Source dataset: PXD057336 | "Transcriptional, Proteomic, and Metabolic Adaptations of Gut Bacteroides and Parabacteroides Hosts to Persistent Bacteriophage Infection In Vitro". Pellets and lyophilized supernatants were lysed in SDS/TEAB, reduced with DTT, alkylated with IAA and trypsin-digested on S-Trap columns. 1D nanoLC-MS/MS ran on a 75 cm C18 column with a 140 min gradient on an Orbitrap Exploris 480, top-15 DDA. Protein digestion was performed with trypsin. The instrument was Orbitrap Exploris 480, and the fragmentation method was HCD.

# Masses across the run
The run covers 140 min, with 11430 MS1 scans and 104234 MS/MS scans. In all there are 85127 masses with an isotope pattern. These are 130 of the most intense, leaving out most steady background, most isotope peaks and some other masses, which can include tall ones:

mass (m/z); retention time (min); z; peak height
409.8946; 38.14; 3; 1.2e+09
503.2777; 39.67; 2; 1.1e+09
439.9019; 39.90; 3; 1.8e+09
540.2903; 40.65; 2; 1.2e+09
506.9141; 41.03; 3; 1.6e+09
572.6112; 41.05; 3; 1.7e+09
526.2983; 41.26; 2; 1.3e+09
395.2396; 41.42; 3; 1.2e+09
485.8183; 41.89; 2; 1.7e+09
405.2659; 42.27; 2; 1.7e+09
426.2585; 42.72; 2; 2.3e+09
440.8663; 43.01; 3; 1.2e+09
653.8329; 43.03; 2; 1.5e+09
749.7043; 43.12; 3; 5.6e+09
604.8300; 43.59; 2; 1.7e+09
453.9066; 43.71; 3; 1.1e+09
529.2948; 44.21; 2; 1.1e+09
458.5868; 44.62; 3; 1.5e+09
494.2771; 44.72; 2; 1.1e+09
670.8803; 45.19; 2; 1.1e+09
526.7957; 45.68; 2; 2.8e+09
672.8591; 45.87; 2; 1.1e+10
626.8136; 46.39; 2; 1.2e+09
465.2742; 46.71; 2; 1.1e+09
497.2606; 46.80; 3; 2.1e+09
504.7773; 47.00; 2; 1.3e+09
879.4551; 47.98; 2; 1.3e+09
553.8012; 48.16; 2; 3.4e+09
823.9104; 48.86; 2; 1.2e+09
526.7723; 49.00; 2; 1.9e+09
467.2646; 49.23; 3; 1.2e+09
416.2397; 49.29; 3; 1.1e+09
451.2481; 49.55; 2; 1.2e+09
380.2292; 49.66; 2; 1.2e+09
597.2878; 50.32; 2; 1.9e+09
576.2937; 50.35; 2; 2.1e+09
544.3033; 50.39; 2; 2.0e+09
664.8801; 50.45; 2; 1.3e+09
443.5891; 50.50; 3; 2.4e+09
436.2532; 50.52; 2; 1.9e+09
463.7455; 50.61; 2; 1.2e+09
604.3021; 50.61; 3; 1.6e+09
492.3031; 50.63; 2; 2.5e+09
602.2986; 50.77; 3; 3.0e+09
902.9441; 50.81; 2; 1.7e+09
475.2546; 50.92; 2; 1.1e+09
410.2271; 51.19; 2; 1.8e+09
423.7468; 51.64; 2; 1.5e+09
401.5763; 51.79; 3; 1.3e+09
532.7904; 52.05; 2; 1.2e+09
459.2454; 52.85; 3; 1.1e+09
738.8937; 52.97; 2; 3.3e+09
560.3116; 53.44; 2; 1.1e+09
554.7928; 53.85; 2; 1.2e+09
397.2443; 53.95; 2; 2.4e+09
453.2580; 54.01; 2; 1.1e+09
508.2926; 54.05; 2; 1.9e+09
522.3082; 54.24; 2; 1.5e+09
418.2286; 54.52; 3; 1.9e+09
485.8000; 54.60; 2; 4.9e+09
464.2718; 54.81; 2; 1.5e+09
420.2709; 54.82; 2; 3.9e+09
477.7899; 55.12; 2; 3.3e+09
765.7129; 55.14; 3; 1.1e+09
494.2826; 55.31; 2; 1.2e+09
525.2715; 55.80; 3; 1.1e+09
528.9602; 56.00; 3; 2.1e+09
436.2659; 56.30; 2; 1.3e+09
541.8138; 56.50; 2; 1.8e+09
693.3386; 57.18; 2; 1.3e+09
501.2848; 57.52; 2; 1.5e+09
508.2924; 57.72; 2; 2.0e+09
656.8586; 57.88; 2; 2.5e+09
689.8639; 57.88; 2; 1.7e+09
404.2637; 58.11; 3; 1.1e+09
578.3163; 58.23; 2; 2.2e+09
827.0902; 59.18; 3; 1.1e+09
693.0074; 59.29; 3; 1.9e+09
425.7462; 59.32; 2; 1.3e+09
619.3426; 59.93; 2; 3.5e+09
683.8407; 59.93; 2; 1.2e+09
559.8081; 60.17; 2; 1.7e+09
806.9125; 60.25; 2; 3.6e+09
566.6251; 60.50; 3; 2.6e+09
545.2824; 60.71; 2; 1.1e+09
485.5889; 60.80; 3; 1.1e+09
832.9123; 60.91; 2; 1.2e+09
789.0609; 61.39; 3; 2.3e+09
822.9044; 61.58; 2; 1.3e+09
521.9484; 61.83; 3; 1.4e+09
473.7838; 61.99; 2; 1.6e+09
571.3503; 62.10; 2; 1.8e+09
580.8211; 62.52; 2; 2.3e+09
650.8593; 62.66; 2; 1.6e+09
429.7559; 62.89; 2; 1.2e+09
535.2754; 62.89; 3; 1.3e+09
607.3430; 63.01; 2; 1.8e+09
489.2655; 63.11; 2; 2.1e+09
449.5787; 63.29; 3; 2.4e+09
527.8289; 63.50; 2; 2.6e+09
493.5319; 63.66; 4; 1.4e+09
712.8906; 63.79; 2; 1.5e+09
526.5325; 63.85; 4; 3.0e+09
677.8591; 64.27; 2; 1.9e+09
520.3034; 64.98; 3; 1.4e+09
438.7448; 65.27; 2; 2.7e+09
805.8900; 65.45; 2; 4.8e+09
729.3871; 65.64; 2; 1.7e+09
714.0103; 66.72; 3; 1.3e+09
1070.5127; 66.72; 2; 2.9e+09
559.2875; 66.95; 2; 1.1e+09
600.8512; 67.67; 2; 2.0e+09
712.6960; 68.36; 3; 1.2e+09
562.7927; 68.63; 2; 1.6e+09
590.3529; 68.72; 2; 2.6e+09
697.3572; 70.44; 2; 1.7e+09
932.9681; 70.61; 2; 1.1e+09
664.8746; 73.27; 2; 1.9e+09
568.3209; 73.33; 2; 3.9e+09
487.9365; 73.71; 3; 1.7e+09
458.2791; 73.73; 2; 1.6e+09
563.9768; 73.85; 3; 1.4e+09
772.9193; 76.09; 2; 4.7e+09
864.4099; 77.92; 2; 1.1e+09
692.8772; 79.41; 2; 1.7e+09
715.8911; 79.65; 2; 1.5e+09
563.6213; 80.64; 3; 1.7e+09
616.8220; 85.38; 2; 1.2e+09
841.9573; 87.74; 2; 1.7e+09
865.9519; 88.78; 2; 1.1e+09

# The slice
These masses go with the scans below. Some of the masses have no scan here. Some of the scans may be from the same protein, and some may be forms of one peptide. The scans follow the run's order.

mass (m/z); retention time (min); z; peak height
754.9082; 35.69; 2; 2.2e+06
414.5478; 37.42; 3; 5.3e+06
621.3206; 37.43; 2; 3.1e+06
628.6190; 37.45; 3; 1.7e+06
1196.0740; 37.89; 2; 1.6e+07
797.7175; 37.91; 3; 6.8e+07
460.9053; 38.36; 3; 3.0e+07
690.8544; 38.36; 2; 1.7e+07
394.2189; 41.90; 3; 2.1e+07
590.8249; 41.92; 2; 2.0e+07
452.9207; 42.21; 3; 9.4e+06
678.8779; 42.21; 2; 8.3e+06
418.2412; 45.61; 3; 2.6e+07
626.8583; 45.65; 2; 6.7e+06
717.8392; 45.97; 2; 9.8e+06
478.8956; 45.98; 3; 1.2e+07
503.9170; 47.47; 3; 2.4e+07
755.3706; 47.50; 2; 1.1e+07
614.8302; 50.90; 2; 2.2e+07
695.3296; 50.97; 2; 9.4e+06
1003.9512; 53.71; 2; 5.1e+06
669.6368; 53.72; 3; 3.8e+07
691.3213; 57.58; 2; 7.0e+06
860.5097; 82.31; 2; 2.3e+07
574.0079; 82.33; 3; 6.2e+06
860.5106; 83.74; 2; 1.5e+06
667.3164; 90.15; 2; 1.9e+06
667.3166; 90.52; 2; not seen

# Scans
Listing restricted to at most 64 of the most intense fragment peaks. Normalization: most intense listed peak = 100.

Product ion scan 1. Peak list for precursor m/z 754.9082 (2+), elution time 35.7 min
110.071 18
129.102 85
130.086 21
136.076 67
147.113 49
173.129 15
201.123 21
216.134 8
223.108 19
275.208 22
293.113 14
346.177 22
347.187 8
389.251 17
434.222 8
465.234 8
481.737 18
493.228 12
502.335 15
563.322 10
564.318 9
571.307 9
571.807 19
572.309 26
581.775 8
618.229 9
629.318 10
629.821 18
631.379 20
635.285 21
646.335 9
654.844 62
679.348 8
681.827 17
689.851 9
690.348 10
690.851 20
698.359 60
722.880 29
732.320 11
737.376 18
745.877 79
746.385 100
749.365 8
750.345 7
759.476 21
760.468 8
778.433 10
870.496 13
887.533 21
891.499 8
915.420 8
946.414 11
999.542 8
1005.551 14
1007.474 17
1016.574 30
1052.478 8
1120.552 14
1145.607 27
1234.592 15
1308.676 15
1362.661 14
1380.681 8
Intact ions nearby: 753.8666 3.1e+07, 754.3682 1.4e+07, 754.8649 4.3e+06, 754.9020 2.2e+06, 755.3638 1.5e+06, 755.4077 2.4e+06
Likeliest peptide: LSYEEQKELNKK [fairly high]
Protein: Probable ATP-binding protein YbiT (DWZ32_11085, A0AB37MD97, Bacteroides intestinalis)
Fragment assignments:
147.113: y1
275.208: y2
389.251: y3
502.335: y4
631.379: y5
759.476: y6
887.533: y7
1016.574: y8
1145.607: y9
1308.676: y10
654.844: y10(2+)
698.359: y11(2+)
201.123: b2
493.228: b4
1007.474: b8
1120.552: b9
1234.592: b10
129.102: y1-H2O
130.086: y1-NH3
870.496: y7-NH3
999.542: y8-NH3
646.335: y10-NH3(2+)
689.851: y11-NH3(2+)
346.177: b3-H2O
732.320: b6-H2O
173.129: a2
465.234: a4
746.385: precursor-NH3(2+)
293.113: internal YE
136.076: Imm-Y
690.348: y11-NH3(2+) isotope

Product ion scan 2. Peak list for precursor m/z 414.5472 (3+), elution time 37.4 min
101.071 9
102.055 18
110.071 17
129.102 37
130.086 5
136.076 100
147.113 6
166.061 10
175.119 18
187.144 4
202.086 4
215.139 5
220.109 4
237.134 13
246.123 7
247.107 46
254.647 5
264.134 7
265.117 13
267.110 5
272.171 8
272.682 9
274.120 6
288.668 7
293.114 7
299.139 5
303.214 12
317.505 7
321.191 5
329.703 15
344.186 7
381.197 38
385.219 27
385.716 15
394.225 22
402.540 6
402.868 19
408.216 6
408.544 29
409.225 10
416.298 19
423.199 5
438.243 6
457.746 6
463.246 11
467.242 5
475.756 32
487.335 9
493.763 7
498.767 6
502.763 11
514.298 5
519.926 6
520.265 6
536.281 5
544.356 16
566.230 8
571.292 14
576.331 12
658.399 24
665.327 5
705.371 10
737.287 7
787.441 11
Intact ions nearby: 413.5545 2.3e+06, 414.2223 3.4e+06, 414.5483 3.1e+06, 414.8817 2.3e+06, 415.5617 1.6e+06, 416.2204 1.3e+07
Likeliest peptide: QYYENGALKR [high]
Protein: TonB family protein (DWX27_14185, A0A3E4IDD5, Bacteroides intestinalis)
Fragment assignments:
175.119: y1
303.214: y2
416.298: y3
487.335: y4
544.356: y5
272.682: y5(2+)
658.399: y6
329.703: y6(2+)
787.441: y7
394.225: y7(2+)
475.756: y8(2+)
317.505: y8(3+)
321.191: y6-NH3(2+)
385.219: y7-H2O(2+)
385.716: y7-NH3(2+)
467.242: y8-NH3(2+)
274.120: b2-H2O
566.230: b4-H2O
737.287: b6-H2O
101.071: a1
264.134: a2
408.544: precursor-H2O(3+)
265.117: internal YE-CO
293.114: internal YE
102.055: Imm-E
136.076: Imm-Y

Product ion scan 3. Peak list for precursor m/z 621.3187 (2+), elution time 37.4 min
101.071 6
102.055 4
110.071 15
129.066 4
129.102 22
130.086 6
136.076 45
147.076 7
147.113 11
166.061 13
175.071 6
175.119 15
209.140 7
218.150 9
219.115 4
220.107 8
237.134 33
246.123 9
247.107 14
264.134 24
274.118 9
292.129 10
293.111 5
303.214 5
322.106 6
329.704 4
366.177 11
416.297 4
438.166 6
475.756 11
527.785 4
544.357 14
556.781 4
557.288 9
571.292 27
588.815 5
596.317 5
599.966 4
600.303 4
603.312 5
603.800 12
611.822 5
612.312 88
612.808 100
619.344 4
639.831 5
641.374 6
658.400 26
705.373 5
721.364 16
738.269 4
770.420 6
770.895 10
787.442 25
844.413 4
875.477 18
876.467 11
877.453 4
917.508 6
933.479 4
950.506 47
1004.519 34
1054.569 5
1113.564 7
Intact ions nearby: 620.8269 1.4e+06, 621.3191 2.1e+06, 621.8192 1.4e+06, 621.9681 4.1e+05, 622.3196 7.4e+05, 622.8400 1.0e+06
Same neutral mass as scan 2, in a different charge state and at about the same time. The peaks in common include that scan's y1, y2, y3, y5, y6, y6(2+), y7 and y8(2+).
Likeliest peptide: QYYENGALKR [high]
Protein: TonB family protein (DWX27_14185, A0A3E4IDD5, Bacteroides intestinalis)
Fragment assignments:
175.119: y1
303.214: y2
416.297: y3
544.357: y5
658.400: y6
329.704: y6(2+)
787.442: y7
950.506: y8
475.756: y8(2+)
1113.564: y9
557.288: y9(2+)
292.129: b2
641.374: y6-NH3
770.420: y7-NH3
933.479: y8-NH3
274.118: b2-H2O
438.166: b3-NH3
738.269: b6-NH3
101.071: a1
264.134: a2
612.312: precursor-H2O(2+)
612.808: precursor-NH3(2+)
129.066: internal GA
293.111: internal YE
102.055: Imm-E
136.076: Imm-Y

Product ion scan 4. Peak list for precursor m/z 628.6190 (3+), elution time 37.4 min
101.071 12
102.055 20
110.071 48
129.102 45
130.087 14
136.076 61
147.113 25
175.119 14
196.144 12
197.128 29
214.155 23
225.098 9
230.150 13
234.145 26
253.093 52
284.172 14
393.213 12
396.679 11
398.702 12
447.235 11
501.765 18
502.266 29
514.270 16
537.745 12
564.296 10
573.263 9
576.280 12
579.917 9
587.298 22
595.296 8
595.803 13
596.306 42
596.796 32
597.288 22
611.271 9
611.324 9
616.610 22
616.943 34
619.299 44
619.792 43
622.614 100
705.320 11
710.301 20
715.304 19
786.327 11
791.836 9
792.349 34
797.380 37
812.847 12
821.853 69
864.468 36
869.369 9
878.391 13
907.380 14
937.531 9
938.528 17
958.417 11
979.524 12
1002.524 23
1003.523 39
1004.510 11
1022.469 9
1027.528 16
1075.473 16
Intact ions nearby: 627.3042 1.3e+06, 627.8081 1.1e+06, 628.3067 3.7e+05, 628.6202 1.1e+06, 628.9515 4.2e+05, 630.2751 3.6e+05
Likeliest peptide: QLAERTDYDSEEYHK [high]
Protein: Probable ATP-binding protein YbiT (DWZ32_11085, A0AB37MD97, Bacteroides intestinalis)
Fragment assignments:
147.113: y1
284.172: y2
447.235: y3
576.280: y4
705.320: y5
792.349: y6
396.679: y6(2+)
907.380: y7
786.327: y12(2+)
821.853: y13(2+)
878.391: y14(2+)
869.369: b14(2+)
129.102: y1-H2O
130.087: y1-NH3
812.847: y13-H2O(2+)
797.380: b7-NH3
398.702: b7-H2O(2+)
1075.473: b9-NH3
537.745: b9-H2O(2+)
710.301: b12-H2O(2+)
791.836: b13-H2O(2+)
101.071: a1
214.155: a2
622.614: precursor-H2O(3+)
102.055: Imm-E
110.071: Imm-H
136.076: Imm-Y

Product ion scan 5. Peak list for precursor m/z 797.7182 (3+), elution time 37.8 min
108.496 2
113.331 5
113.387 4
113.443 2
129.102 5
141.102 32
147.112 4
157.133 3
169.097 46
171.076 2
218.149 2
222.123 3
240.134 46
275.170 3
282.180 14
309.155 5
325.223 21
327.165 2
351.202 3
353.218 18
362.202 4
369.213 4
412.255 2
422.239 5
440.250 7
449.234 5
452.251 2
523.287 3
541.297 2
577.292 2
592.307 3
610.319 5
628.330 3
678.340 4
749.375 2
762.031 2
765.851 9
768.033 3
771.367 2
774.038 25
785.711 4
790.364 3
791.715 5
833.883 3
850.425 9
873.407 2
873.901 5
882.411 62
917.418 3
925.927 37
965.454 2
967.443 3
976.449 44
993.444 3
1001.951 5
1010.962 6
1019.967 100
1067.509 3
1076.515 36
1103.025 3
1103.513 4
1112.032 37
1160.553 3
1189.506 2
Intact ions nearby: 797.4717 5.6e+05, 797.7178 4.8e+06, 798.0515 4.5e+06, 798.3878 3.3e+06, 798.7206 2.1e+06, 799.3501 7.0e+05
Likeliest peptide: APALSTSPSGGRENTDTATQSSGAK [high]
Protein: Probable ATP-binding protein YbiT (DWZ32_11085, A0AB37MD97, Bacteroides intestinalis)
Fragment assignments:
147.112: y1
218.149: y2
275.170: y3
362.202: y4
449.234: y5
577.292: y6
678.340: y7
749.375: y8
850.425: y9
965.454: y10
790.364: y16(2+)
833.883: y17(2+)
882.411: y18(2+)
925.927: y19(2+)
976.449: y20(2+)
1019.967: y21(2+)
1076.515: y22(2+)
1112.032: y23(2+)
1160.553: y24(2+)
774.038: y24(3+)
169.097: b2
240.134: b3
353.218: b4
440.250: b5
541.297: b6
628.330: b7
771.367: b16(2+)
129.102: y1-H2O
873.407: y18-H2O(2+)
873.901: y18-NH3(2+)
917.418: y19-NH3(2+)
967.443: y20-H2O(2+)
1010.962: y21-H2O(2+)
1067.509: y22-H2O(2+)
1103.025: y23-H2O(2+)
1103.513: y23-NH3(2+)
222.123: b3-H2O
422.239: b5-H2O
523.287: b6-H2O
610.319: b7-H2O
141.102: a2
325.223: a4
412.255: a5
791.715: precursor-H2O(3+)
282.180: internal PAL
369.213: internal PALS

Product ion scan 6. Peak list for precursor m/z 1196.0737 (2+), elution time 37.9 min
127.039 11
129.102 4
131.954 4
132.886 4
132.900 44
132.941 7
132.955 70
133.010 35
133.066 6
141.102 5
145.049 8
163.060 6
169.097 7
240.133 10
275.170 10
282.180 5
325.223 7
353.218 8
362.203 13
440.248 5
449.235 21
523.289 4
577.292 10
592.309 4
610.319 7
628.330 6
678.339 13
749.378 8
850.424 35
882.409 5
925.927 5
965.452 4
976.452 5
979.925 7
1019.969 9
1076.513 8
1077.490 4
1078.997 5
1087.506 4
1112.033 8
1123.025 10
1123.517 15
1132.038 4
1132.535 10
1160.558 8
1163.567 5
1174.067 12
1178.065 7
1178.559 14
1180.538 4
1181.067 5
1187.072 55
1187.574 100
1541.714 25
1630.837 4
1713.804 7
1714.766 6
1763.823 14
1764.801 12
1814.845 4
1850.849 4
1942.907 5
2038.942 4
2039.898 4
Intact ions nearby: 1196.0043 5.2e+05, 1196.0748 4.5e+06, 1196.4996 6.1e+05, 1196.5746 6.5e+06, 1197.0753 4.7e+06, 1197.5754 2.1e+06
The same neutral mass as scan 5, in a different charge state and at about the same time. The peaks in common include scan 5's y10, y18(2+), y19(2+), y20(2+), y21(2+), y22(2+), y23(2+) and y24(2+).
Likeliest peptide: APALSTSPSGGRENTDTATQSSGAK [high]
Protein: Probable ATP-binding protein YbiT (DWZ32_11085, A0AB37MD97, Bacteroides intestinalis)
Fragment assignments:
275.170: y3
362.203: y4
449.235: y5
577.292: y6
678.339: y7
749.378: y8
850.424: y9
965.452: y10
1180.538: y12
1763.823: y18
882.409: y18(2+)
1850.849: y19
925.927: y19(2+)
976.452: y20(2+)
2038.942: y21
1019.969: y21(2+)
1076.513: y22(2+)
1112.033: y23(2+)
1160.558: y24(2+)
169.097: b2
240.133: b3
353.218: b4
440.248: b5
628.330: b7
1541.714: b16
1713.804: b18
1814.845: b19
1942.907: b20
1087.506: b23(2+)
1123.025: b24(2+)
129.102: y1-H2O
523.289: b6-H2O
610.319: b7-H2O
1078.997: b23-NH3(2+)
141.102: a2
325.223: a4
1187.072: precursor-H2O(2+)
282.180: internal PAL
1123.517: b24(2+) isotope
1187.574: precursor-H2O(2+) isotope

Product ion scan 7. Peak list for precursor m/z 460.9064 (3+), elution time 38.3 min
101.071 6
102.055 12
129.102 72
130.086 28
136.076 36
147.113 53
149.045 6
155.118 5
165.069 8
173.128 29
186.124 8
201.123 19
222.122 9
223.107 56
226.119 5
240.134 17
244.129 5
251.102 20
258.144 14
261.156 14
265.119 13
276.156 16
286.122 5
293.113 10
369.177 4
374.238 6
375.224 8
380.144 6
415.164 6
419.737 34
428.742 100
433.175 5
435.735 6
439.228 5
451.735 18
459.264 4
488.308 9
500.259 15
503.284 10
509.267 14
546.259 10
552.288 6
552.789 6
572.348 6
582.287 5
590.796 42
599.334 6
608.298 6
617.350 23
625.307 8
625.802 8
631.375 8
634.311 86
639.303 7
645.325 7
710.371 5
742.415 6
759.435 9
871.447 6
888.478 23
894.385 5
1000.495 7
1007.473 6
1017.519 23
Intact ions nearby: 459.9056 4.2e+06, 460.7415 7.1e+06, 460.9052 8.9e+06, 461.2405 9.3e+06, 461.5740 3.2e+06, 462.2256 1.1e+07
Relative to scan 1, this peptide measures about 128.10 Da lighter. The peaks in common include scan 1's b2, b8 and y1. Shifted by that mass: that scan's y4 to 374.238 (y3 here), y5 to 503.284 (y4 here), y6 to 631.375 (y5 here), y7 to 759.435 (y6 here), y8 to 888.478 (y7 here).
Likeliest peptide: LSYEEQKELNK [high]
Protein: Probable ATP-binding protein YbiT (DWZ32_11085, A0AB37MD97, Bacteroides intestinalis)
Fragment assignments:
147.113: y1
261.156: y2
374.238: y3
503.284: y4
631.375: y5
759.435: y6
888.478: y7
1017.519: y8
509.267: y8(2+)
590.796: y9(2+)
634.311: y10(2+)
201.123: b2
1007.473: b8
129.102: y1-H2O
130.086: y1-NH3
244.129: y2-NH3
742.415: y6-NH3
871.447: y7-NH3
435.735: y7-H2O(2+)
1000.495: y8-NH3
500.259: y8-H2O(2+)
582.287: y9-NH3(2+)
625.307: y10-H2O(2+)
625.802: y10-NH3(2+)
173.128: a2
223.107: internal SY-CO
240.134: internal KE-H2O
251.102: internal SY
258.144: internal KE
265.119: internal YE-CO
293.113: internal YE
380.144: internal SYE
101.071: Imm-Q
102.055: Imm-E
136.076: Imm-Y

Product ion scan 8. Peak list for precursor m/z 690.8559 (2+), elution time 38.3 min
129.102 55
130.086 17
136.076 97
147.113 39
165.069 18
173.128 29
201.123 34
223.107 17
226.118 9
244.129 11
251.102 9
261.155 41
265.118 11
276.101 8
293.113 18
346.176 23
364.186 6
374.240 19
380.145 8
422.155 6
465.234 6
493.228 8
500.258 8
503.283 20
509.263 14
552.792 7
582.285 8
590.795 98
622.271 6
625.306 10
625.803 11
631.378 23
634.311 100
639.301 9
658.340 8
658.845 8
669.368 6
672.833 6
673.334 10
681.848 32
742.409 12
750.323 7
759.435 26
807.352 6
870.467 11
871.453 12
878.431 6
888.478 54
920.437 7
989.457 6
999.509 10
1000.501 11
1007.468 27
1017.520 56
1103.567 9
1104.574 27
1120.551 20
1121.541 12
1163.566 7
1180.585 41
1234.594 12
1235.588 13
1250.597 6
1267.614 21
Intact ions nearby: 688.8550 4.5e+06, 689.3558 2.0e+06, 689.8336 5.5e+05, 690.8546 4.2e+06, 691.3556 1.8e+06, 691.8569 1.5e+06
The same neutral mass as scan 7, at another charge and at about the same time. The peaks in common include that scan's y4, y5, y6, y7, y8, y8(2+), y9(2+) and y10(2+).
Likeliest peptide: LSYEEQKELNK [high]
Protein: Probable ATP-binding protein YbiT (DWZ32_11085, A0AB37MD97, Bacteroides intestinalis)
Fragment assignments:
147.113: y1
261.155: y2
374.240: y3
503.283: y4
631.378: y5
759.435: y6
888.478: y7
1017.520: y8
509.263: y8(2+)
1180.585: y9
590.795: y9(2+)
1267.614: y10
634.311: y10(2+)
201.123: b2
364.186: b3
493.228: b4
622.271: b5
750.323: b6
878.431: b7
1007.468: b8
1120.551: b9
1234.594: b10
129.102: y1-H2O
130.086: y1-NH3
244.129: y2-NH3
742.409: y6-NH3
870.467: y7-H2O
871.453: y7-NH3
999.509: y8-H2O
1000.501: y8-NH3
500.258: y8-H2O(2+)
1163.566: y9-NH3
582.285: y9-NH3(2+)
1250.597: y10-NH3
625.306: y10-H2O(2+)
625.803: y10-NH3(2+)
346.176: b3-H2O
989.457: b8-H2O
173.128: a2
465.234: a4
681.848: precursor-H2O(2+)
223.107: internal SY-CO
251.102: internal SY
265.118: internal YE-CO
293.113: internal YE
380.145: internal SYE
422.155: internal YEE
136.076: Imm-Y
1235.588: b10 isotope

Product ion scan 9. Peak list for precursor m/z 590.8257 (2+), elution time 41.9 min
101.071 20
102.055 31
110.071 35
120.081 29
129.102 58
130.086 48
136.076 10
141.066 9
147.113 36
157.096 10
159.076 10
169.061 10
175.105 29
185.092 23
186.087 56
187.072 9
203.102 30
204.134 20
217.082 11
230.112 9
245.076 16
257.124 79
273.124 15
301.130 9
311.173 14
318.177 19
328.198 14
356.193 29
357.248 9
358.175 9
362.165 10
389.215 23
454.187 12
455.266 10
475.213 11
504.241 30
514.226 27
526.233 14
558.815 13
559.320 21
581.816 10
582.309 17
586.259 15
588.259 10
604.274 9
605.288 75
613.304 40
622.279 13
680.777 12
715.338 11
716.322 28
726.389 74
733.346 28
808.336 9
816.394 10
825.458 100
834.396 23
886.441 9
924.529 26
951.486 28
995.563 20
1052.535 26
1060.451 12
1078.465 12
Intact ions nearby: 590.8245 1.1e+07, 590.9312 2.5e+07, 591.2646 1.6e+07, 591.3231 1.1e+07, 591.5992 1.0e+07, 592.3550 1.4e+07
Likeliest peptide: ANAVVLVSHDR [high]
Protein: Probable ATP-binding protein YbiT (DWZ32_11085, A0AB37MD97, Bacteroides intestinalis)
Fragment assignments:
613.304: y5
726.389: y6
825.458: y7
924.529: y8
995.563: y9
186.087: b2
257.124: b3
356.193: b4
455.266: b5
169.061: b2-NH3
328.198: a4
581.816: precursor-H2O(2+)
582.309: precursor-NH3(2+)
110.071: Imm-H

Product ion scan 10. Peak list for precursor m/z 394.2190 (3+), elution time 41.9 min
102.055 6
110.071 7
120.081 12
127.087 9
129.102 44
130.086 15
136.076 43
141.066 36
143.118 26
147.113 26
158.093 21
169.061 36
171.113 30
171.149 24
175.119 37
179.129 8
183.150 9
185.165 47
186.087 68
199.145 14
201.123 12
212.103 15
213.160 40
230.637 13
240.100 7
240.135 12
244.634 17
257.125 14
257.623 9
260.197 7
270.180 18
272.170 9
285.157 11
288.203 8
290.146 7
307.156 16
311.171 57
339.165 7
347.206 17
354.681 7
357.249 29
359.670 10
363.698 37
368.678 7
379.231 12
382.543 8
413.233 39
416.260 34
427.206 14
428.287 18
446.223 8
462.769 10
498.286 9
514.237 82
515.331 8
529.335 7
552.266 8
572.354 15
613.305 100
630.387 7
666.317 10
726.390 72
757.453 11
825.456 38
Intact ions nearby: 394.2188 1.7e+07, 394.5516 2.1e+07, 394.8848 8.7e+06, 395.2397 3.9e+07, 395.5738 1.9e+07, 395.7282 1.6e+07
The same neutral mass as scan 9, at another charge and at about the same time. Recurring here: that scan's b2, b3, y5, y6 and y7.
Likeliest peptide: ANAVVLVSHDR [high]
Protein: Probable ATP-binding protein YbiT (DWZ32_11085, A0AB37MD97, Bacteroides intestinalis)
Fragment assignments:
175.119: y1
290.146: y2
427.206: y3
514.237: y4
257.623: y4(2+)
613.305: y5
307.156: y5(2+)
726.390: y6
363.698: y6(2+)
825.456: y7
413.233: y7(2+)
462.769: y8(2+)
498.286: y9(2+)
186.087: b2
257.125: b3
169.061: b2-NH3
240.100: b3-NH3
339.165: b4-NH3
158.093: a2
143.118: internal AV-CO
171.113: internal AV
171.149: internal VV-CO
185.165: internal VL-CO
199.145: internal VV
213.160: internal VL
270.180: internal AVV
285.157: internal NAV
110.071: Imm-H
Probable second peptide in the scan: KTSEYGVQLR/3 at m/z 394.22, with y2 288.203, y3 416.260, b4 446.223, y4 515.331, y5 572.354

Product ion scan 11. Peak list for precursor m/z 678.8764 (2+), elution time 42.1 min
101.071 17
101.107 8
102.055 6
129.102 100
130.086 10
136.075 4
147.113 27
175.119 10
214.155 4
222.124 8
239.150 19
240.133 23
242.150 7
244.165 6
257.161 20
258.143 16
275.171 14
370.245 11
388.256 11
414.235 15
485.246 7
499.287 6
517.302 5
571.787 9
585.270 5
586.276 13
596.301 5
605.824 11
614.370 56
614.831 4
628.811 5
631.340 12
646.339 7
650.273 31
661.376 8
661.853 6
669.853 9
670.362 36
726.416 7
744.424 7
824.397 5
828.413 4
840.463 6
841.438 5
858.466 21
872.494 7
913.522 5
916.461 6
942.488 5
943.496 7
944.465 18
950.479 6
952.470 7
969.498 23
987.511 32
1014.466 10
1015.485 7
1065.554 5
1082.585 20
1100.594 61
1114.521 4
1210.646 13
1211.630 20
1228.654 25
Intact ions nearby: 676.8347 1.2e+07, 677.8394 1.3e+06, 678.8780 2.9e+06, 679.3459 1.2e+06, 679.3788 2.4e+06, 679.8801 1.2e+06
Likeliest peptide: KQIENLNELQK [high]
Protein: Probable ATP-binding protein YbiT (DWZ32_11085, A0AB37MD97, Bacteroides intestinalis)
Fragment assignments:
147.113: y1
275.171: y2
388.256: y3
517.302: y4
631.340: y5
744.424: y6
858.466: y7
987.511: y8
1100.594: y9
1228.654: y10
614.831: y10(2+)
257.161: b2
370.245: b3
499.287: b4
726.416: b6
840.463: b7
969.498: b8
1082.585: b9
1210.646: b10
605.824: b10(2+)
129.102: y1-H2O
130.086: y1-NH3
258.143: y2-NH3
841.438: y7-NH3
1211.630: y10-NH3
239.150: b2-H2O
240.133: b2-NH3
596.301: b5-NH3
952.470: b8-NH3
1065.554: b9-NH3
101.107: a1
670.362: precursor-NH3(2+)
214.155: internal QI-CO
242.150: internal QI
101.071: Imm-Q
102.055: Imm-E

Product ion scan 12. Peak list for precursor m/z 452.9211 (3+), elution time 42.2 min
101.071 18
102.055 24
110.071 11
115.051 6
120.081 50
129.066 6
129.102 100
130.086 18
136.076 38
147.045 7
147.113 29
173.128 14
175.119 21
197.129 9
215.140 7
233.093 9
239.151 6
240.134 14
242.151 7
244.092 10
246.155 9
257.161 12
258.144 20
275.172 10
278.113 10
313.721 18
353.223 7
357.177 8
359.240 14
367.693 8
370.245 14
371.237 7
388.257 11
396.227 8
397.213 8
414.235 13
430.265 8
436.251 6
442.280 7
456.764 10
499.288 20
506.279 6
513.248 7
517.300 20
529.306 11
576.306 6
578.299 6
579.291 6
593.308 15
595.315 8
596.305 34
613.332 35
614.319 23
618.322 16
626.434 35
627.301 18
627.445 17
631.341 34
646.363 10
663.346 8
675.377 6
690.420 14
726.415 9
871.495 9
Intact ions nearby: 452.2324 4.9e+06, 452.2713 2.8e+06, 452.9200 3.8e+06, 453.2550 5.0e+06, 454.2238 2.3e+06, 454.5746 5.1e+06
Same neutral mass as scan 11, at another charge and at about the same time. The peaks in common include scan 11's b3, b4, b6, y1, y2, y3, y4 and y5.
Likeliest peptide: KQIENLNELQK [high]
Protein: Probable ATP-binding protein YbiT (DWZ32_11085, A0AB37MD97, Bacteroides intestinalis)
Fragment assignments:
147.113: y1
275.172: y2
388.257: y3
517.300: y4
631.341: y5
257.161: b2
370.245: b3
499.288: b4
613.332: b5
726.415: b6
129.102: y1-H2O
130.086: y1-NH3
258.144: y2-NH3
614.319: y5-NH3
239.151: b2-H2O
240.134: b2-NH3
120.081: b2-H2O(2+)
353.223: b3-NH3
595.315: b5-H2O
596.305: b5-NH3
357.177: internal IEN
101.071: Imm-Q
102.055: Imm-E

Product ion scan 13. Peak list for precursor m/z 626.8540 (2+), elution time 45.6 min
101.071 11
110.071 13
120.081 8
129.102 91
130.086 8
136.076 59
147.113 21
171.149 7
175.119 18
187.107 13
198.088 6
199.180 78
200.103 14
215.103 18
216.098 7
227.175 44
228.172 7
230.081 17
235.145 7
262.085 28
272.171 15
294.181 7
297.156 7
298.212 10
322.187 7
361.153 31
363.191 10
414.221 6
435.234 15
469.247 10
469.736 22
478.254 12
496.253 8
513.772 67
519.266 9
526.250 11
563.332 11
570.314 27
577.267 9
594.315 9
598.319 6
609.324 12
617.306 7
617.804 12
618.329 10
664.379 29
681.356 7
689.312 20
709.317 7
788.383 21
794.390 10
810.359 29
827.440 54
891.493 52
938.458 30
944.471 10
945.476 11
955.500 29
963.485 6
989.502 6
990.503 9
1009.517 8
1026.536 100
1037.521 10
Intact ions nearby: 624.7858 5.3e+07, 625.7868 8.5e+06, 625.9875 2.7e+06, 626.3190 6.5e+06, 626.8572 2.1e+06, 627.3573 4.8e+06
Likeliest peptide: LIAQYTKYPR [high]
Protein: TonB family protein (DWX27_14185, A0A3E4IDD5, Bacteroides intestinalis)
Fragment assignments:
175.119: y1
272.171: y2
435.234: y3
563.332: y4
664.379: y5
827.440: y6
414.221: y6(2+)
955.500: y7
478.254: y7(2+)
1026.536: y8
513.772: y8(2+)
570.314: y9(2+)
227.175: b2
298.212: b3
469.247: y7-H2O(2+)
469.736: y7-NH3(2+)
1009.517: y8-NH3
199.180: a2
200.103: internal AQ
101.071: Imm-Q
136.076: Imm-Y
Probable second peptide in the scan: YKKPTDGAAGVVYYTDK/3 at m/z 625.99, with y1 147.113, y4 526.250, y5 689.312, y6 788.383, y8 944.471, b10 989.502

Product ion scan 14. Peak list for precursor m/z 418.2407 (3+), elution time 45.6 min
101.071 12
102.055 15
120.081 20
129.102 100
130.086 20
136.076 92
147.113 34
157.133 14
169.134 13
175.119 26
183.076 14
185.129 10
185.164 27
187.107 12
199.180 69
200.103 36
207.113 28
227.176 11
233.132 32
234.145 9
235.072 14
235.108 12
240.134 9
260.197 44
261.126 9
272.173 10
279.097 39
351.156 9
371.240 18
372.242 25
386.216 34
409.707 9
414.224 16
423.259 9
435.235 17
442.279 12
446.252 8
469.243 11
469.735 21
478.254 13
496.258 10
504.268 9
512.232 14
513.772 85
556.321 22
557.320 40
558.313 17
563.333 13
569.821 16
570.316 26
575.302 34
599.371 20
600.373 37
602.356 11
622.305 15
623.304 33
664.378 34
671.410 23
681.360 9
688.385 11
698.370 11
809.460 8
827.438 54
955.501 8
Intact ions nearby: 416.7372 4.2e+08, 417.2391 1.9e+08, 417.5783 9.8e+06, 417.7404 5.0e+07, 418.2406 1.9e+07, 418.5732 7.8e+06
Same neutral mass as scan 13, in a different charge state and at about the same time. Recurring here: that scan's y4, y5, y6, y6(2+), y7, y7(2+), y8(2+) and y9(2+).
Likeliest peptide: LIAQYTKYPR [high]
Protein: TonB family protein (DWX27_14185, A0A3E4IDD5, Bacteroides intestinalis)
Fragment assignments:
175.119: y1
272.173: y2
435.235: y3
563.333: y4
664.378: y5
827.438: y6
414.224: y6(2+)
955.501: y7
478.254: y7(2+)
513.772: y8(2+)
570.316: y9(2+)
227.176: b2
469.243: y7-H2O(2+)
469.735: y7-NH3(2+)
199.180: a2
101.071: Imm-Q
136.076: Imm-Y

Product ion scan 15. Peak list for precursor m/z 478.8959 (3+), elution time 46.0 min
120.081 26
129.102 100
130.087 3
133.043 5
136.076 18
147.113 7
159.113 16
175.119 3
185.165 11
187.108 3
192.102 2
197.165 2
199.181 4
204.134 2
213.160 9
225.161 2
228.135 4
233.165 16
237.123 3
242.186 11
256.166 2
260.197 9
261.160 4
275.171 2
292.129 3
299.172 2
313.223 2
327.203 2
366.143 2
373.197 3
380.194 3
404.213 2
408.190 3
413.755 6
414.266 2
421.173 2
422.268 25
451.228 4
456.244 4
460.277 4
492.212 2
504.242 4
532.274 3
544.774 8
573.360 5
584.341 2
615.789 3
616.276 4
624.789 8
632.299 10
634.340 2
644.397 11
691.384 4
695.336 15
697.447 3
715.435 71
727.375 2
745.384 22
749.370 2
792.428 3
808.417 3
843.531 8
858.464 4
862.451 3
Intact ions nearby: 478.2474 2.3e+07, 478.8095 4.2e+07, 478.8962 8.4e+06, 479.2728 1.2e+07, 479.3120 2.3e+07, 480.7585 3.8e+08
Likeliest peptide: SVC(cam)PELDKEAMR [fairly high]
Protein: TonB family protein (DWX27_14185, A0A3E4IDD5, Bacteroides intestinalis)
Fragment assignments:
175.119: y1
634.340: y5
749.370: y6
862.451: y7
544.774: y9(2+)
624.789: y10(2+)
187.108: b2
615.789: y10-H2O(2+)
616.276: y10-NH3(2+)
159.113: a2
133.043: Imm-C(cam)

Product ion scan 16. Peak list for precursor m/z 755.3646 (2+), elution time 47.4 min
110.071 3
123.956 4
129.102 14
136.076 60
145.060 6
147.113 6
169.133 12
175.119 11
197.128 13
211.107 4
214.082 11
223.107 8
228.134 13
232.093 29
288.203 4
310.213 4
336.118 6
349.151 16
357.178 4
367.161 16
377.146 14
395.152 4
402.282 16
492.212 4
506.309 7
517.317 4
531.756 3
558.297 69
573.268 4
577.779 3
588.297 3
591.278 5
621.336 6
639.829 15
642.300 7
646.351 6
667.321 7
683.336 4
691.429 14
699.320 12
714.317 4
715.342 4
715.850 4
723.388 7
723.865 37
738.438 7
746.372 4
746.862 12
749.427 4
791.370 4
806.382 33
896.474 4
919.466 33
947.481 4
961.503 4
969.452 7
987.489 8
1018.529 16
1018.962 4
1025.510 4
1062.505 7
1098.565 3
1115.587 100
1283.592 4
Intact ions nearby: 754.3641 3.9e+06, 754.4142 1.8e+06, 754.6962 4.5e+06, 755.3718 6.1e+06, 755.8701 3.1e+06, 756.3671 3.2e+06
Likeliest peptide: SGSYPVIC(cam)EDVRK [fairly high]
Protein: Probable ATP-binding protein YbiT (DWZ32_11085, A0AB37MD97, Bacteroides intestinalis)
Fragment assignments:
147.113: y1
402.282: y3
646.351: y5
806.382: y6
919.466: y7
1018.529: y8
1115.587: y9
558.297: y9(2+)
639.829: y10(2+)
145.060: b2
232.093: b3
395.152: b4
492.212: b5
591.278: b6
129.102: y1-H2O
1098.565: y9-NH3
214.082: b3-H2O
377.146: b4-H2O
573.268: b6-H2O
367.161: a4
746.372: precursor-H2O(2+)
746.862: precursor-NH3(2+)
169.133: internal PV-CO
197.128: internal PV
310.213: internal PVI
714.317: internal PVIC(cam)ED
136.076: Imm-Y

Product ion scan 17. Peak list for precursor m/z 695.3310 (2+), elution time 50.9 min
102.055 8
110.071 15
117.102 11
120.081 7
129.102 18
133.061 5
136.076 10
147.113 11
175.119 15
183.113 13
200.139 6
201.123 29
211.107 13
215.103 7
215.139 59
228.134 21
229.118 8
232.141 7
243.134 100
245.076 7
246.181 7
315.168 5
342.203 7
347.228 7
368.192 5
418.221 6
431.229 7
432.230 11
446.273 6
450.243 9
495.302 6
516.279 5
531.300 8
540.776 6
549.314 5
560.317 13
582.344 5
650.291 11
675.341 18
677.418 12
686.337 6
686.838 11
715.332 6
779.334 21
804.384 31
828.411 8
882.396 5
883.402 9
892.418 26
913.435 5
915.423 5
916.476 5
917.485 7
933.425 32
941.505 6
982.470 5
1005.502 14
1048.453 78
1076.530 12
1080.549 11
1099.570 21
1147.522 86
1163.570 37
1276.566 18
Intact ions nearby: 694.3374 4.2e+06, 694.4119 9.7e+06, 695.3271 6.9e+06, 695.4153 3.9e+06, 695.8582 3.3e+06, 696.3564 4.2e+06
Likeliest peptide: IEVDEEDNSALR [high]
Protein: Probable ATP-binding protein YbiT (DWZ32_11085, A0AB37MD97, Bacteroides intestinalis)
Fragment assignments:
175.119: y1
446.273: y4
560.317: y5
675.341: y6
804.384: y7
933.425: y8
1048.453: y9
1147.522: y10
1276.566: y11
243.134: b2
342.203: b3
915.423: y8-H2O
215.139: a2
201.123: internal EV-CO
211.107: internal EV-H2O
215.103: internal VD
229.118: internal EV
245.076: internal DE
102.055: Imm-E

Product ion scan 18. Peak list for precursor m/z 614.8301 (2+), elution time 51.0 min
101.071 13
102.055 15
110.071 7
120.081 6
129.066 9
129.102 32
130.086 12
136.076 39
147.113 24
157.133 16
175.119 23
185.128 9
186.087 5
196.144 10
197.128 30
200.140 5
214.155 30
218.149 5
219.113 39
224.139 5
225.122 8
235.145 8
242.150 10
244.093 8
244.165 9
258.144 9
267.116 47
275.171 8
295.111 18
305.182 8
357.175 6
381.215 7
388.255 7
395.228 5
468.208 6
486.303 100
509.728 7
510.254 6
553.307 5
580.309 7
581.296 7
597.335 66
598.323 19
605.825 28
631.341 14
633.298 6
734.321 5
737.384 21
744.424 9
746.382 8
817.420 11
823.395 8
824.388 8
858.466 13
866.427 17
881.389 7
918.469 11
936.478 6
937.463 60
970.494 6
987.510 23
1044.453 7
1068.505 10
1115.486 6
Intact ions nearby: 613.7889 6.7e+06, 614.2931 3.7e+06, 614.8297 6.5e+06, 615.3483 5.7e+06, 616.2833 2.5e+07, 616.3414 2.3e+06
Compared with scan 11, the neutral mass is about 128.09 Da lighter. Shared peaks include scan 11's y1, y2, y3, y5, y6, y7 and y8. Moved by the same mass: scan 11's b3 to 242.150 (b2 here), b6 to 598.323 (b5 here).
Likeliest peptide: QIENLNELQK [high]
Protein: Probable ATP-binding protein YbiT (DWZ32_11085, A0AB37MD97, Bacteroides intestinalis)
Fragment assignments:
147.113: y1
275.171: y2
388.255: y3
631.341: y5
744.424: y6
858.466: y7
987.510: y8
242.150: b2
598.323: b5
129.102: y1-H2O
130.086: y1-NH3
258.144: y2-NH3
224.139: b2-H2O
225.122: b2-NH3
468.208: b4-NH3
580.309: b5-H2O
581.296: b5-NH3
823.395: b7-H2O
936.478: b8-H2O
937.463: b8-NH3
101.071: a1
214.155: a2
605.825: precursor-H2O(2+)
357.175: internal IEN
102.055: Imm-E

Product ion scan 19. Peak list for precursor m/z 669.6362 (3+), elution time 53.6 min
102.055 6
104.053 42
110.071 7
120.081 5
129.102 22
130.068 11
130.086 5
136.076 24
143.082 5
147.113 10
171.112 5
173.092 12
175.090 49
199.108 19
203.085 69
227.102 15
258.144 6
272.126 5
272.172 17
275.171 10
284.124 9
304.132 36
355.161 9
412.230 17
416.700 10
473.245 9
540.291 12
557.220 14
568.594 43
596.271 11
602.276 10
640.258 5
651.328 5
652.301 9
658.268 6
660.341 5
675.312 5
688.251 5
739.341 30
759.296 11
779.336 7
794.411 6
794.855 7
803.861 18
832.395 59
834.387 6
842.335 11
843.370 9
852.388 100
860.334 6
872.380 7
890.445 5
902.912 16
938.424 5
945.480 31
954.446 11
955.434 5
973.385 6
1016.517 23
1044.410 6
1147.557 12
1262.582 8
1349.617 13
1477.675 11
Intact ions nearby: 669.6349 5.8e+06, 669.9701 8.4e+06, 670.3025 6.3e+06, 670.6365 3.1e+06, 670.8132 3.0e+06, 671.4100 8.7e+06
Likeliest peptide: MATPEGASDMALYEQHQK [high]
Protein: Probable ATP-binding protein YbiT (DWZ32_11085, A0AB37MD97, Bacteroides intestinalis)
Fragment assignments:
147.113: y1
275.171: y2
412.230: y3
540.291: y4
832.395: y6
416.700: y6(2+)
945.480: y7
473.245: y7(2+)
1016.517: y8
1147.557: y9
1262.582: y10
1349.617: y11
675.312: y11(2+)
1477.675: y13
739.341: y13(2+)
803.861: y14(2+)
852.388: y15(2+)
568.594: y15(3+)
902.912: y16(2+)
602.276: y16(3+)
938.424: y17(2+)
203.085: b2
304.132: b3
129.102: y1-H2O
130.086: y1-NH3
258.144: y2-NH3
652.301: y5-NH3
794.855: y14-H2O(2+)
842.335: b9-H2O
1044.410: b11-H2O
175.090: a2
171.112: internal TP-CO
173.092: internal AT
199.108: internal TP
227.102: internal PE
284.124: internal PEG
355.161: internal PEGA
557.220: internal PEGASD
102.055: Imm-E
104.053: Imm-M
110.071: Imm-H
136.076: Imm-Y

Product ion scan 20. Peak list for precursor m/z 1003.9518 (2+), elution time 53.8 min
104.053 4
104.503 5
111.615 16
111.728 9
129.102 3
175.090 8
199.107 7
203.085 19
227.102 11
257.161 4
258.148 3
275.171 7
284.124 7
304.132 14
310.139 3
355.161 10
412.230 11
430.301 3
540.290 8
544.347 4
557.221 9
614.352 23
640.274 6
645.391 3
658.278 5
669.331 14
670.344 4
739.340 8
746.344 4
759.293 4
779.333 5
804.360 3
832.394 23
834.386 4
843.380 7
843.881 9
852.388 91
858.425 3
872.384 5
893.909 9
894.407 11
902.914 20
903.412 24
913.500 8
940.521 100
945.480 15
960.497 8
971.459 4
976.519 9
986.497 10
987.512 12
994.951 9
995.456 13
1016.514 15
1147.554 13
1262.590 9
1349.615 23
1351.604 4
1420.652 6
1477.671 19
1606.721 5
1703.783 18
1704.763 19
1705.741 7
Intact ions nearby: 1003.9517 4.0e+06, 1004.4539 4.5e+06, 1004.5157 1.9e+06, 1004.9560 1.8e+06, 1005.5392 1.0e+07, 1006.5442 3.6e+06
Same neutral mass as scan 19, in a different charge state and at about the same time. Shared peaks include that scan's y8, y9, y10, y11, y13, y13(2+), y15(2+) and y16(2+).
Likeliest peptide: MATPEGASDMALYEQHQK [high]
Protein: Probable ATP-binding protein YbiT (DWZ32_11085, A0AB37MD97, Bacteroides intestinalis)
Fragment assignments:
275.171: y2
412.230: y3
540.290: y4
669.331: y5
832.394: y6
945.480: y7
1016.514: y8
1147.554: y9
1262.590: y10
1349.615: y11
1420.652: y12
1477.671: y13
739.340: y13(2+)
1606.721: y14
1703.783: y15
852.388: y15(2+)
902.914: y16(2+)
203.085: b2
304.132: b3
129.102: y1-H2O
257.161: y2-H2O
843.380: y15-H2O(2+)
843.881: y15-NH3(2+)
893.909: y16-H2O(2+)
640.274: b7-H2O
175.090: a2
994.951: precursor-H2O(2+)
199.107: internal TP
227.102: internal PE
284.124: internal PEG
355.161: internal PEGA
557.221: internal PEGASD
104.053: Imm-M
894.407: y16-H2O(2+) isotope
903.412: y16(2+) isotope
995.456: precursor-H2O(2+) isotope

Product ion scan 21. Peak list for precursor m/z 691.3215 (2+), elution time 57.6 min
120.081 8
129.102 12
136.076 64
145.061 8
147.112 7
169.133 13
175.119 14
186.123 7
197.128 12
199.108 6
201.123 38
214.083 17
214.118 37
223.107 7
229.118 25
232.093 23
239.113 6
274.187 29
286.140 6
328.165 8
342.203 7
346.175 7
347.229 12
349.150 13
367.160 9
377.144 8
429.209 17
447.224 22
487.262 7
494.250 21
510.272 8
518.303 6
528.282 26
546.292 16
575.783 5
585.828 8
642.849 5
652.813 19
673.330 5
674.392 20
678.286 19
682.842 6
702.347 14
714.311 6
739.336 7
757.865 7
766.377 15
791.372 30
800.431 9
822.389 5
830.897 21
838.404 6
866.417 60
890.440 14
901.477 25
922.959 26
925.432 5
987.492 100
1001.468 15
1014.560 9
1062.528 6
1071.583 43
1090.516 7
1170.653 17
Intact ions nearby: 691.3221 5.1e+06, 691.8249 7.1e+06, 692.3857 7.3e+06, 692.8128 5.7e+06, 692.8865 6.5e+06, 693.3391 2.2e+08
Against scan 16, this peptide measures about 128.09 Da lighter. Shared peaks include scan 16's b2 and b3. Shifted by that mass, divided by the ion's charge: that scan's y6 to 678.286 (y5 here), y7 to 791.372 (y6 here), y8 to 890.440 (y7 here), y9 to 987.492 (y8 here), y9(2+) to 494.250 (y8(2+) here).
Likeliest peptide: SGSYPVIC(cam)EDVR [high]
Protein: Probable ATP-binding protein YbiT (DWZ32_11085, A0AB37MD97, Bacteroides intestinalis)
Fragment assignments:
175.119: y1
274.187: y2
678.286: y5
791.372: y6
890.440: y7
987.492: y8
494.250: y8(2+)
575.783: y9(2+)
145.061: b2
232.093: b3
214.083: b3-H2O
377.144: b4-H2O
447.224: internal SYPV
714.311: internal PVIC(cam)ED
136.076: Imm-Y

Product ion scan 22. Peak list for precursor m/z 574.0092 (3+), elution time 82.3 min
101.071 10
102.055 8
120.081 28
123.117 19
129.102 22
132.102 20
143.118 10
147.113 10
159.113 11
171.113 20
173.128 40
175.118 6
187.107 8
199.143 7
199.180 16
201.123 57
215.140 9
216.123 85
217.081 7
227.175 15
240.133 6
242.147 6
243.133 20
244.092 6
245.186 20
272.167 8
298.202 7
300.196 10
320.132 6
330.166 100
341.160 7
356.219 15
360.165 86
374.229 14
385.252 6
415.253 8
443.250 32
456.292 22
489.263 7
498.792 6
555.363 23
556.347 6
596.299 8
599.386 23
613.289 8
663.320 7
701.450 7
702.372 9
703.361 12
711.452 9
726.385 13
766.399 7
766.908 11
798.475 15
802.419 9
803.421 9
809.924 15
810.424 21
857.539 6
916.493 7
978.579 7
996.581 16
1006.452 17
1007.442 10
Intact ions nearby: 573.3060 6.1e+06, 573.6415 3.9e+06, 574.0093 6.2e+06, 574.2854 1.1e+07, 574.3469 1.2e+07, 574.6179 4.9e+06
Likeliest peptide: ILAGLQQPTSGVVAIPR [fairly high]
Protein: Probable ATP-binding protein YbiT (DWZ32_11085, A0AB37MD97, Bacteroides intestinalis)
Fragment assignments:
175.118: y1
272.167: y2
385.252: y3
456.292: y4
555.363: y5
711.452: y7
798.475: y8
996.581: y10
498.792: y10(2+)
227.175: b2
978.579: y10-H2O
199.180: a2
101.071: Imm-Q

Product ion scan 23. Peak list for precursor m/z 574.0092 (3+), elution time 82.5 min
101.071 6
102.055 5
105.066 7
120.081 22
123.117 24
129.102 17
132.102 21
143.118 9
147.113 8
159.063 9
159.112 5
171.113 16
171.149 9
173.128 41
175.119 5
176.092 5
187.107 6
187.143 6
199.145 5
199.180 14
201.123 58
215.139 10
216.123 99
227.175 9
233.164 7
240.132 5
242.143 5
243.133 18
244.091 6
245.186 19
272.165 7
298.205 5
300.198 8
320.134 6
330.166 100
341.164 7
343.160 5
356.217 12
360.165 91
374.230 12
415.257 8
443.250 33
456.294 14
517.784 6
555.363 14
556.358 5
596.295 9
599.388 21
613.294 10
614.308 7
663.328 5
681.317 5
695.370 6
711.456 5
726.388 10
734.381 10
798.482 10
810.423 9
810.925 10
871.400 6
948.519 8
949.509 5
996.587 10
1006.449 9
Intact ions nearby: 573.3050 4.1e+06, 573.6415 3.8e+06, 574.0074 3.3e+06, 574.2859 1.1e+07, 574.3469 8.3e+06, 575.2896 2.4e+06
The same precursor as scan 22 and at about the same time. Shared peaks include scan 22's b2, y1, y4, y5, y7, y8 and y10.
Likeliest peptide: ILAGLQQPTSGVVAIPR [fairly high]
Protein: Probable ATP-binding protein YbiT (DWZ32_11085, A0AB37MD97, Bacteroides intestinalis)
Fragment assignments:
175.119: y1
456.294: y4
555.363: y5
711.456: y7
798.482: y8
996.587: y10
227.175: b2
199.180: a2
101.071: Imm-Q

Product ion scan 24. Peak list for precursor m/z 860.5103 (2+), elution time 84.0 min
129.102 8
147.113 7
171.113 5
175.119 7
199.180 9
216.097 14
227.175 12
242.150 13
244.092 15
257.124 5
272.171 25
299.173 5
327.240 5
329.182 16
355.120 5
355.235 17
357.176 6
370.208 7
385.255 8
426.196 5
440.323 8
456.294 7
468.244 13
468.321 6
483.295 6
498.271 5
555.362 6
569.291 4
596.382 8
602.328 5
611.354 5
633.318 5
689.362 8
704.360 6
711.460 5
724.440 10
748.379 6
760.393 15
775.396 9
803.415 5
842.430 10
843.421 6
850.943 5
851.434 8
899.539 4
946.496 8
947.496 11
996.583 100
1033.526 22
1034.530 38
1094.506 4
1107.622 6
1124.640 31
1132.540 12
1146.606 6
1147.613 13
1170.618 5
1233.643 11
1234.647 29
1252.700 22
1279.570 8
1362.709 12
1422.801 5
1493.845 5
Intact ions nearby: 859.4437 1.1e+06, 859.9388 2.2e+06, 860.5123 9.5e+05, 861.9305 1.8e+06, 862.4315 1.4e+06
Same neutral mass as scan 22, at another charge, but 2 min later. Shared peaks include scan 22's b2, y1, y2, y3, y4, y5, y7 and y10.
Likeliest peptide: ILAGLQQPTSGVVAIPR [high]
Protein: Probable ATP-binding protein YbiT (DWZ32_11085, A0AB37MD97, Bacteroides intestinalis)
Fragment assignments:
175.119: y1
272.171: y2
385.255: y3
456.294: y4
555.362: y5
711.460: y7
899.539: y9
996.583: y10
1124.640: y11
1252.700: y12
1422.801: y14
1493.845: y15
227.175: b2
355.235: b4
468.321: b5
596.382: b6
724.440: b7
1107.622: y11-NH3
199.180: a2
327.240: a4
440.323: a5
171.113: internal GL
242.150: internal LQ
257.124: internal QQ
299.173: internal GLQ
370.208: internal LQQ

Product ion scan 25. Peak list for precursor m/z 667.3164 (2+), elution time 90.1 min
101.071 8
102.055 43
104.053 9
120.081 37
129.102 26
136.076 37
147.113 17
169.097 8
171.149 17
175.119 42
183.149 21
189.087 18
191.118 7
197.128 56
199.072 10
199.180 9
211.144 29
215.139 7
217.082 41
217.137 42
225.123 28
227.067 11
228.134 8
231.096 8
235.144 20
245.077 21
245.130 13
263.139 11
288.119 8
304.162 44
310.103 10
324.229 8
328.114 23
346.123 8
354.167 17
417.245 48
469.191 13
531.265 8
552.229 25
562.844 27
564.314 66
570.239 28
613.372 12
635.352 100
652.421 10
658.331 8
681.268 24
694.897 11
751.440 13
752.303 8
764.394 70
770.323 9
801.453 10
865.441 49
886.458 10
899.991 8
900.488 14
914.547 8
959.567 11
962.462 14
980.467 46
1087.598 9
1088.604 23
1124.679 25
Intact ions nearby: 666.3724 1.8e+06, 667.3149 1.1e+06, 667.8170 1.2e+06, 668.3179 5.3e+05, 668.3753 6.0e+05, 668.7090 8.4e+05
Likeliest peptide: (pyro)-QIEDTEAFIER [high]
Protein: Probable ATP-binding protein YbiT (DWZ32_11085, A0AB37MD97, Bacteroides intestinalis)
Fragment assignments:
175.119: y1
304.162: y2
417.245: y3
564.314: y4
635.352: y5
764.394: y6
865.441: y7
980.467: y8
225.123: b2
354.167: b3
469.191: b4
570.239: b5
770.323: b7
962.462: y8-H2O
552.229: b5-H2O
681.268: b6-H2O
752.303: b7-H2O
197.128: a2
189.087: internal DT-CO
199.072: internal DT-H2O
217.082: internal DT
227.067: internal ED-H2O
231.096: internal TE
245.077: internal ED
328.114: internal EDT-H2O
346.123: internal EDT
101.071: Imm-Q
102.055: Imm-E
120.081: Imm-F

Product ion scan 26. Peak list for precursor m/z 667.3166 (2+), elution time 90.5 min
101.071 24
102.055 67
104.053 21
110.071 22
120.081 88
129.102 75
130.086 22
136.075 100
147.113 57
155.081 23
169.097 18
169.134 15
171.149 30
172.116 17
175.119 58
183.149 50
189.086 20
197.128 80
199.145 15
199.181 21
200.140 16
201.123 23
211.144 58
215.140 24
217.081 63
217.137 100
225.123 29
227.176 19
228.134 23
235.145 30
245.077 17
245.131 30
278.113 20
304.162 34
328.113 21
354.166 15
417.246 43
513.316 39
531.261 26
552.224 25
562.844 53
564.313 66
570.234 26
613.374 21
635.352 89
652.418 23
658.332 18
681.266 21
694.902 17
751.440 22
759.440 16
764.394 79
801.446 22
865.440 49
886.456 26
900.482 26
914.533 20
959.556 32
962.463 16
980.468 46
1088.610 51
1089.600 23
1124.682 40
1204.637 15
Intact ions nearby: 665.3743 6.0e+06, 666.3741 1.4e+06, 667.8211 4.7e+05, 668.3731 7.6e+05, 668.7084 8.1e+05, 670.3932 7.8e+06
Same precursor as scan 25 and at about the same time. The peaks in common include that scan's y1, y2, y3, y4, y5, y6, y7 and y8.
Likeliest peptide: (pyro)-QIEDTEAFIER [high]
Protein: Probable ATP-binding protein YbiT (DWZ32_11085, A0AB37MD97, Bacteroides intestinalis)
Fragment assignments:
175.119: y1
304.162: y2
417.246: y3
564.313: y4
635.352: y5
764.394: y6
865.440: y7
980.468: y8
225.123: b2
354.166: b3
962.463: y8-H2O
681.266: b6-H2O
197.128: a2
101.071: Imm-Q
102.055: Imm-E
120.081: Imm-F

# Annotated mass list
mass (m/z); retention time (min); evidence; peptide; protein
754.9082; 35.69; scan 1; LSYEEQKELNKK; Probable ATP-binding protein YbiT (A0AB37MD97)
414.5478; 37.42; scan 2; QYYENGALKR; TonB family protein (A0A3E4IDD5)
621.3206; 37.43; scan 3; QYYENGALKR; TonB family protein (A0A3E4IDD5)
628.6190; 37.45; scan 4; QLAERTDYDSEEYHK; Probable ATP-binding protein YbiT (A0AB37MD97)
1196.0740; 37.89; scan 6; APALSTSPSGGRENTDTATQSSGAK; Probable ATP-binding protein YbiT (A0AB37MD97)
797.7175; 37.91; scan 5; APALSTSPSGGRENTDTATQSSGAK; Probable ATP-binding protein YbiT (A0AB37MD97)
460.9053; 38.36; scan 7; LSYEEQKELNK; Probable ATP-binding protein YbiT (A0AB37MD97)
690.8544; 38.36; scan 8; LSYEEQKELNK; Probable ATP-binding protein YbiT (A0AB37MD97)
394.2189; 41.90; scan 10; ANAVVLVSHDR; Probable ATP-binding protein YbiT (A0AB37MD97)
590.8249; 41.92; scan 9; ANAVVLVSHDR; Probable ATP-binding protein YbiT (A0AB37MD97)
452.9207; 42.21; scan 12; KQIENLNELQK; Probable ATP-binding protein YbiT (A0AB37MD97)
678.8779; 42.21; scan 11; KQIENLNELQK; Probable ATP-binding protein YbiT (A0AB37MD97)
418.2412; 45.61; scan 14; LIAQYTKYPR; TonB family protein (A0A3E4IDD5)
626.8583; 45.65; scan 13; LIAQYTKYPR; TonB family protein (A0A3E4IDD5)
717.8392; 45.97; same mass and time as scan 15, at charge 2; SVC(cam)PELDKEAMR; TonB family protein (A0A3E4IDD5)
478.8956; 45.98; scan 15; SVC(cam)PELDKEAMR; TonB family protein (A0A3E4IDD5)
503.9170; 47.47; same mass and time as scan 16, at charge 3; SGSYPVIC(cam)EDVRK; Probable ATP-binding protein YbiT (A0AB37MD97)
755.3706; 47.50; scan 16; SGSYPVIC(cam)EDVRK; Probable ATP-binding protein YbiT (A0AB37MD97)
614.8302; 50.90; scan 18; QIENLNELQK; Probable ATP-binding protein YbiT (A0AB37MD97)
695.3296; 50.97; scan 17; IEVDEEDNSALR; Probable ATP-binding protein YbiT (A0AB37MD97)
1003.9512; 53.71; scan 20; MATPEGASDMALYEQHQK; Probable ATP-binding protein YbiT (A0AB37MD97)
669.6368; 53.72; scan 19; MATPEGASDMALYEQHQK; Probable ATP-binding protein YbiT (A0AB37MD97)
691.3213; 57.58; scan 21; SGSYPVIC(cam)EDVR; Probable ATP-binding protein YbiT (A0AB37MD97)
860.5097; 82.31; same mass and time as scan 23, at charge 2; ILAGLQQPTSGVVAIPR; Probable ATP-binding protein YbiT (A0AB37MD97)
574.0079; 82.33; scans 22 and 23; ILAGLQQPTSGVVAIPR; Probable ATP-binding protein YbiT (A0AB37MD97)
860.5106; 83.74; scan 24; ILAGLQQPTSGVVAIPR; Probable ATP-binding protein YbiT (A0AB37MD97)
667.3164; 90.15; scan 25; (pyro)-QIEDTEAFIER; Probable ATP-binding protein YbiT (A0AB37MD97)
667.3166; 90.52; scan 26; (pyro)-QIEDTEAFIER; Probable ATP-binding protein YbiT (A0AB37MD97)

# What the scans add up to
- Scans 1, 4, 5, 6, 7, 8, 9, 10, 11, 12, 16, 17, 18, 19, 20, 21, 22, 23, 24, 25 and 26: 13 peptides of Probable ATP-binding protein YbiT (DWZ32_11085, A0AB37MD97, Bacteroides intestinalis). These scans cover residues 46-62, 105-119, 210-220, 269-279, 303-314, 323-335, 534-581 and 610-627 of its 653 residues.
- Scans 2, 3, 13, 14 and 15: 3 peptides of TonB family protein (DWX27_14185, A0A3E4IDD5, Bacteroides intestinalis). These scans cover residues 78-87, 129-138 and 169-180 of its 213 residues.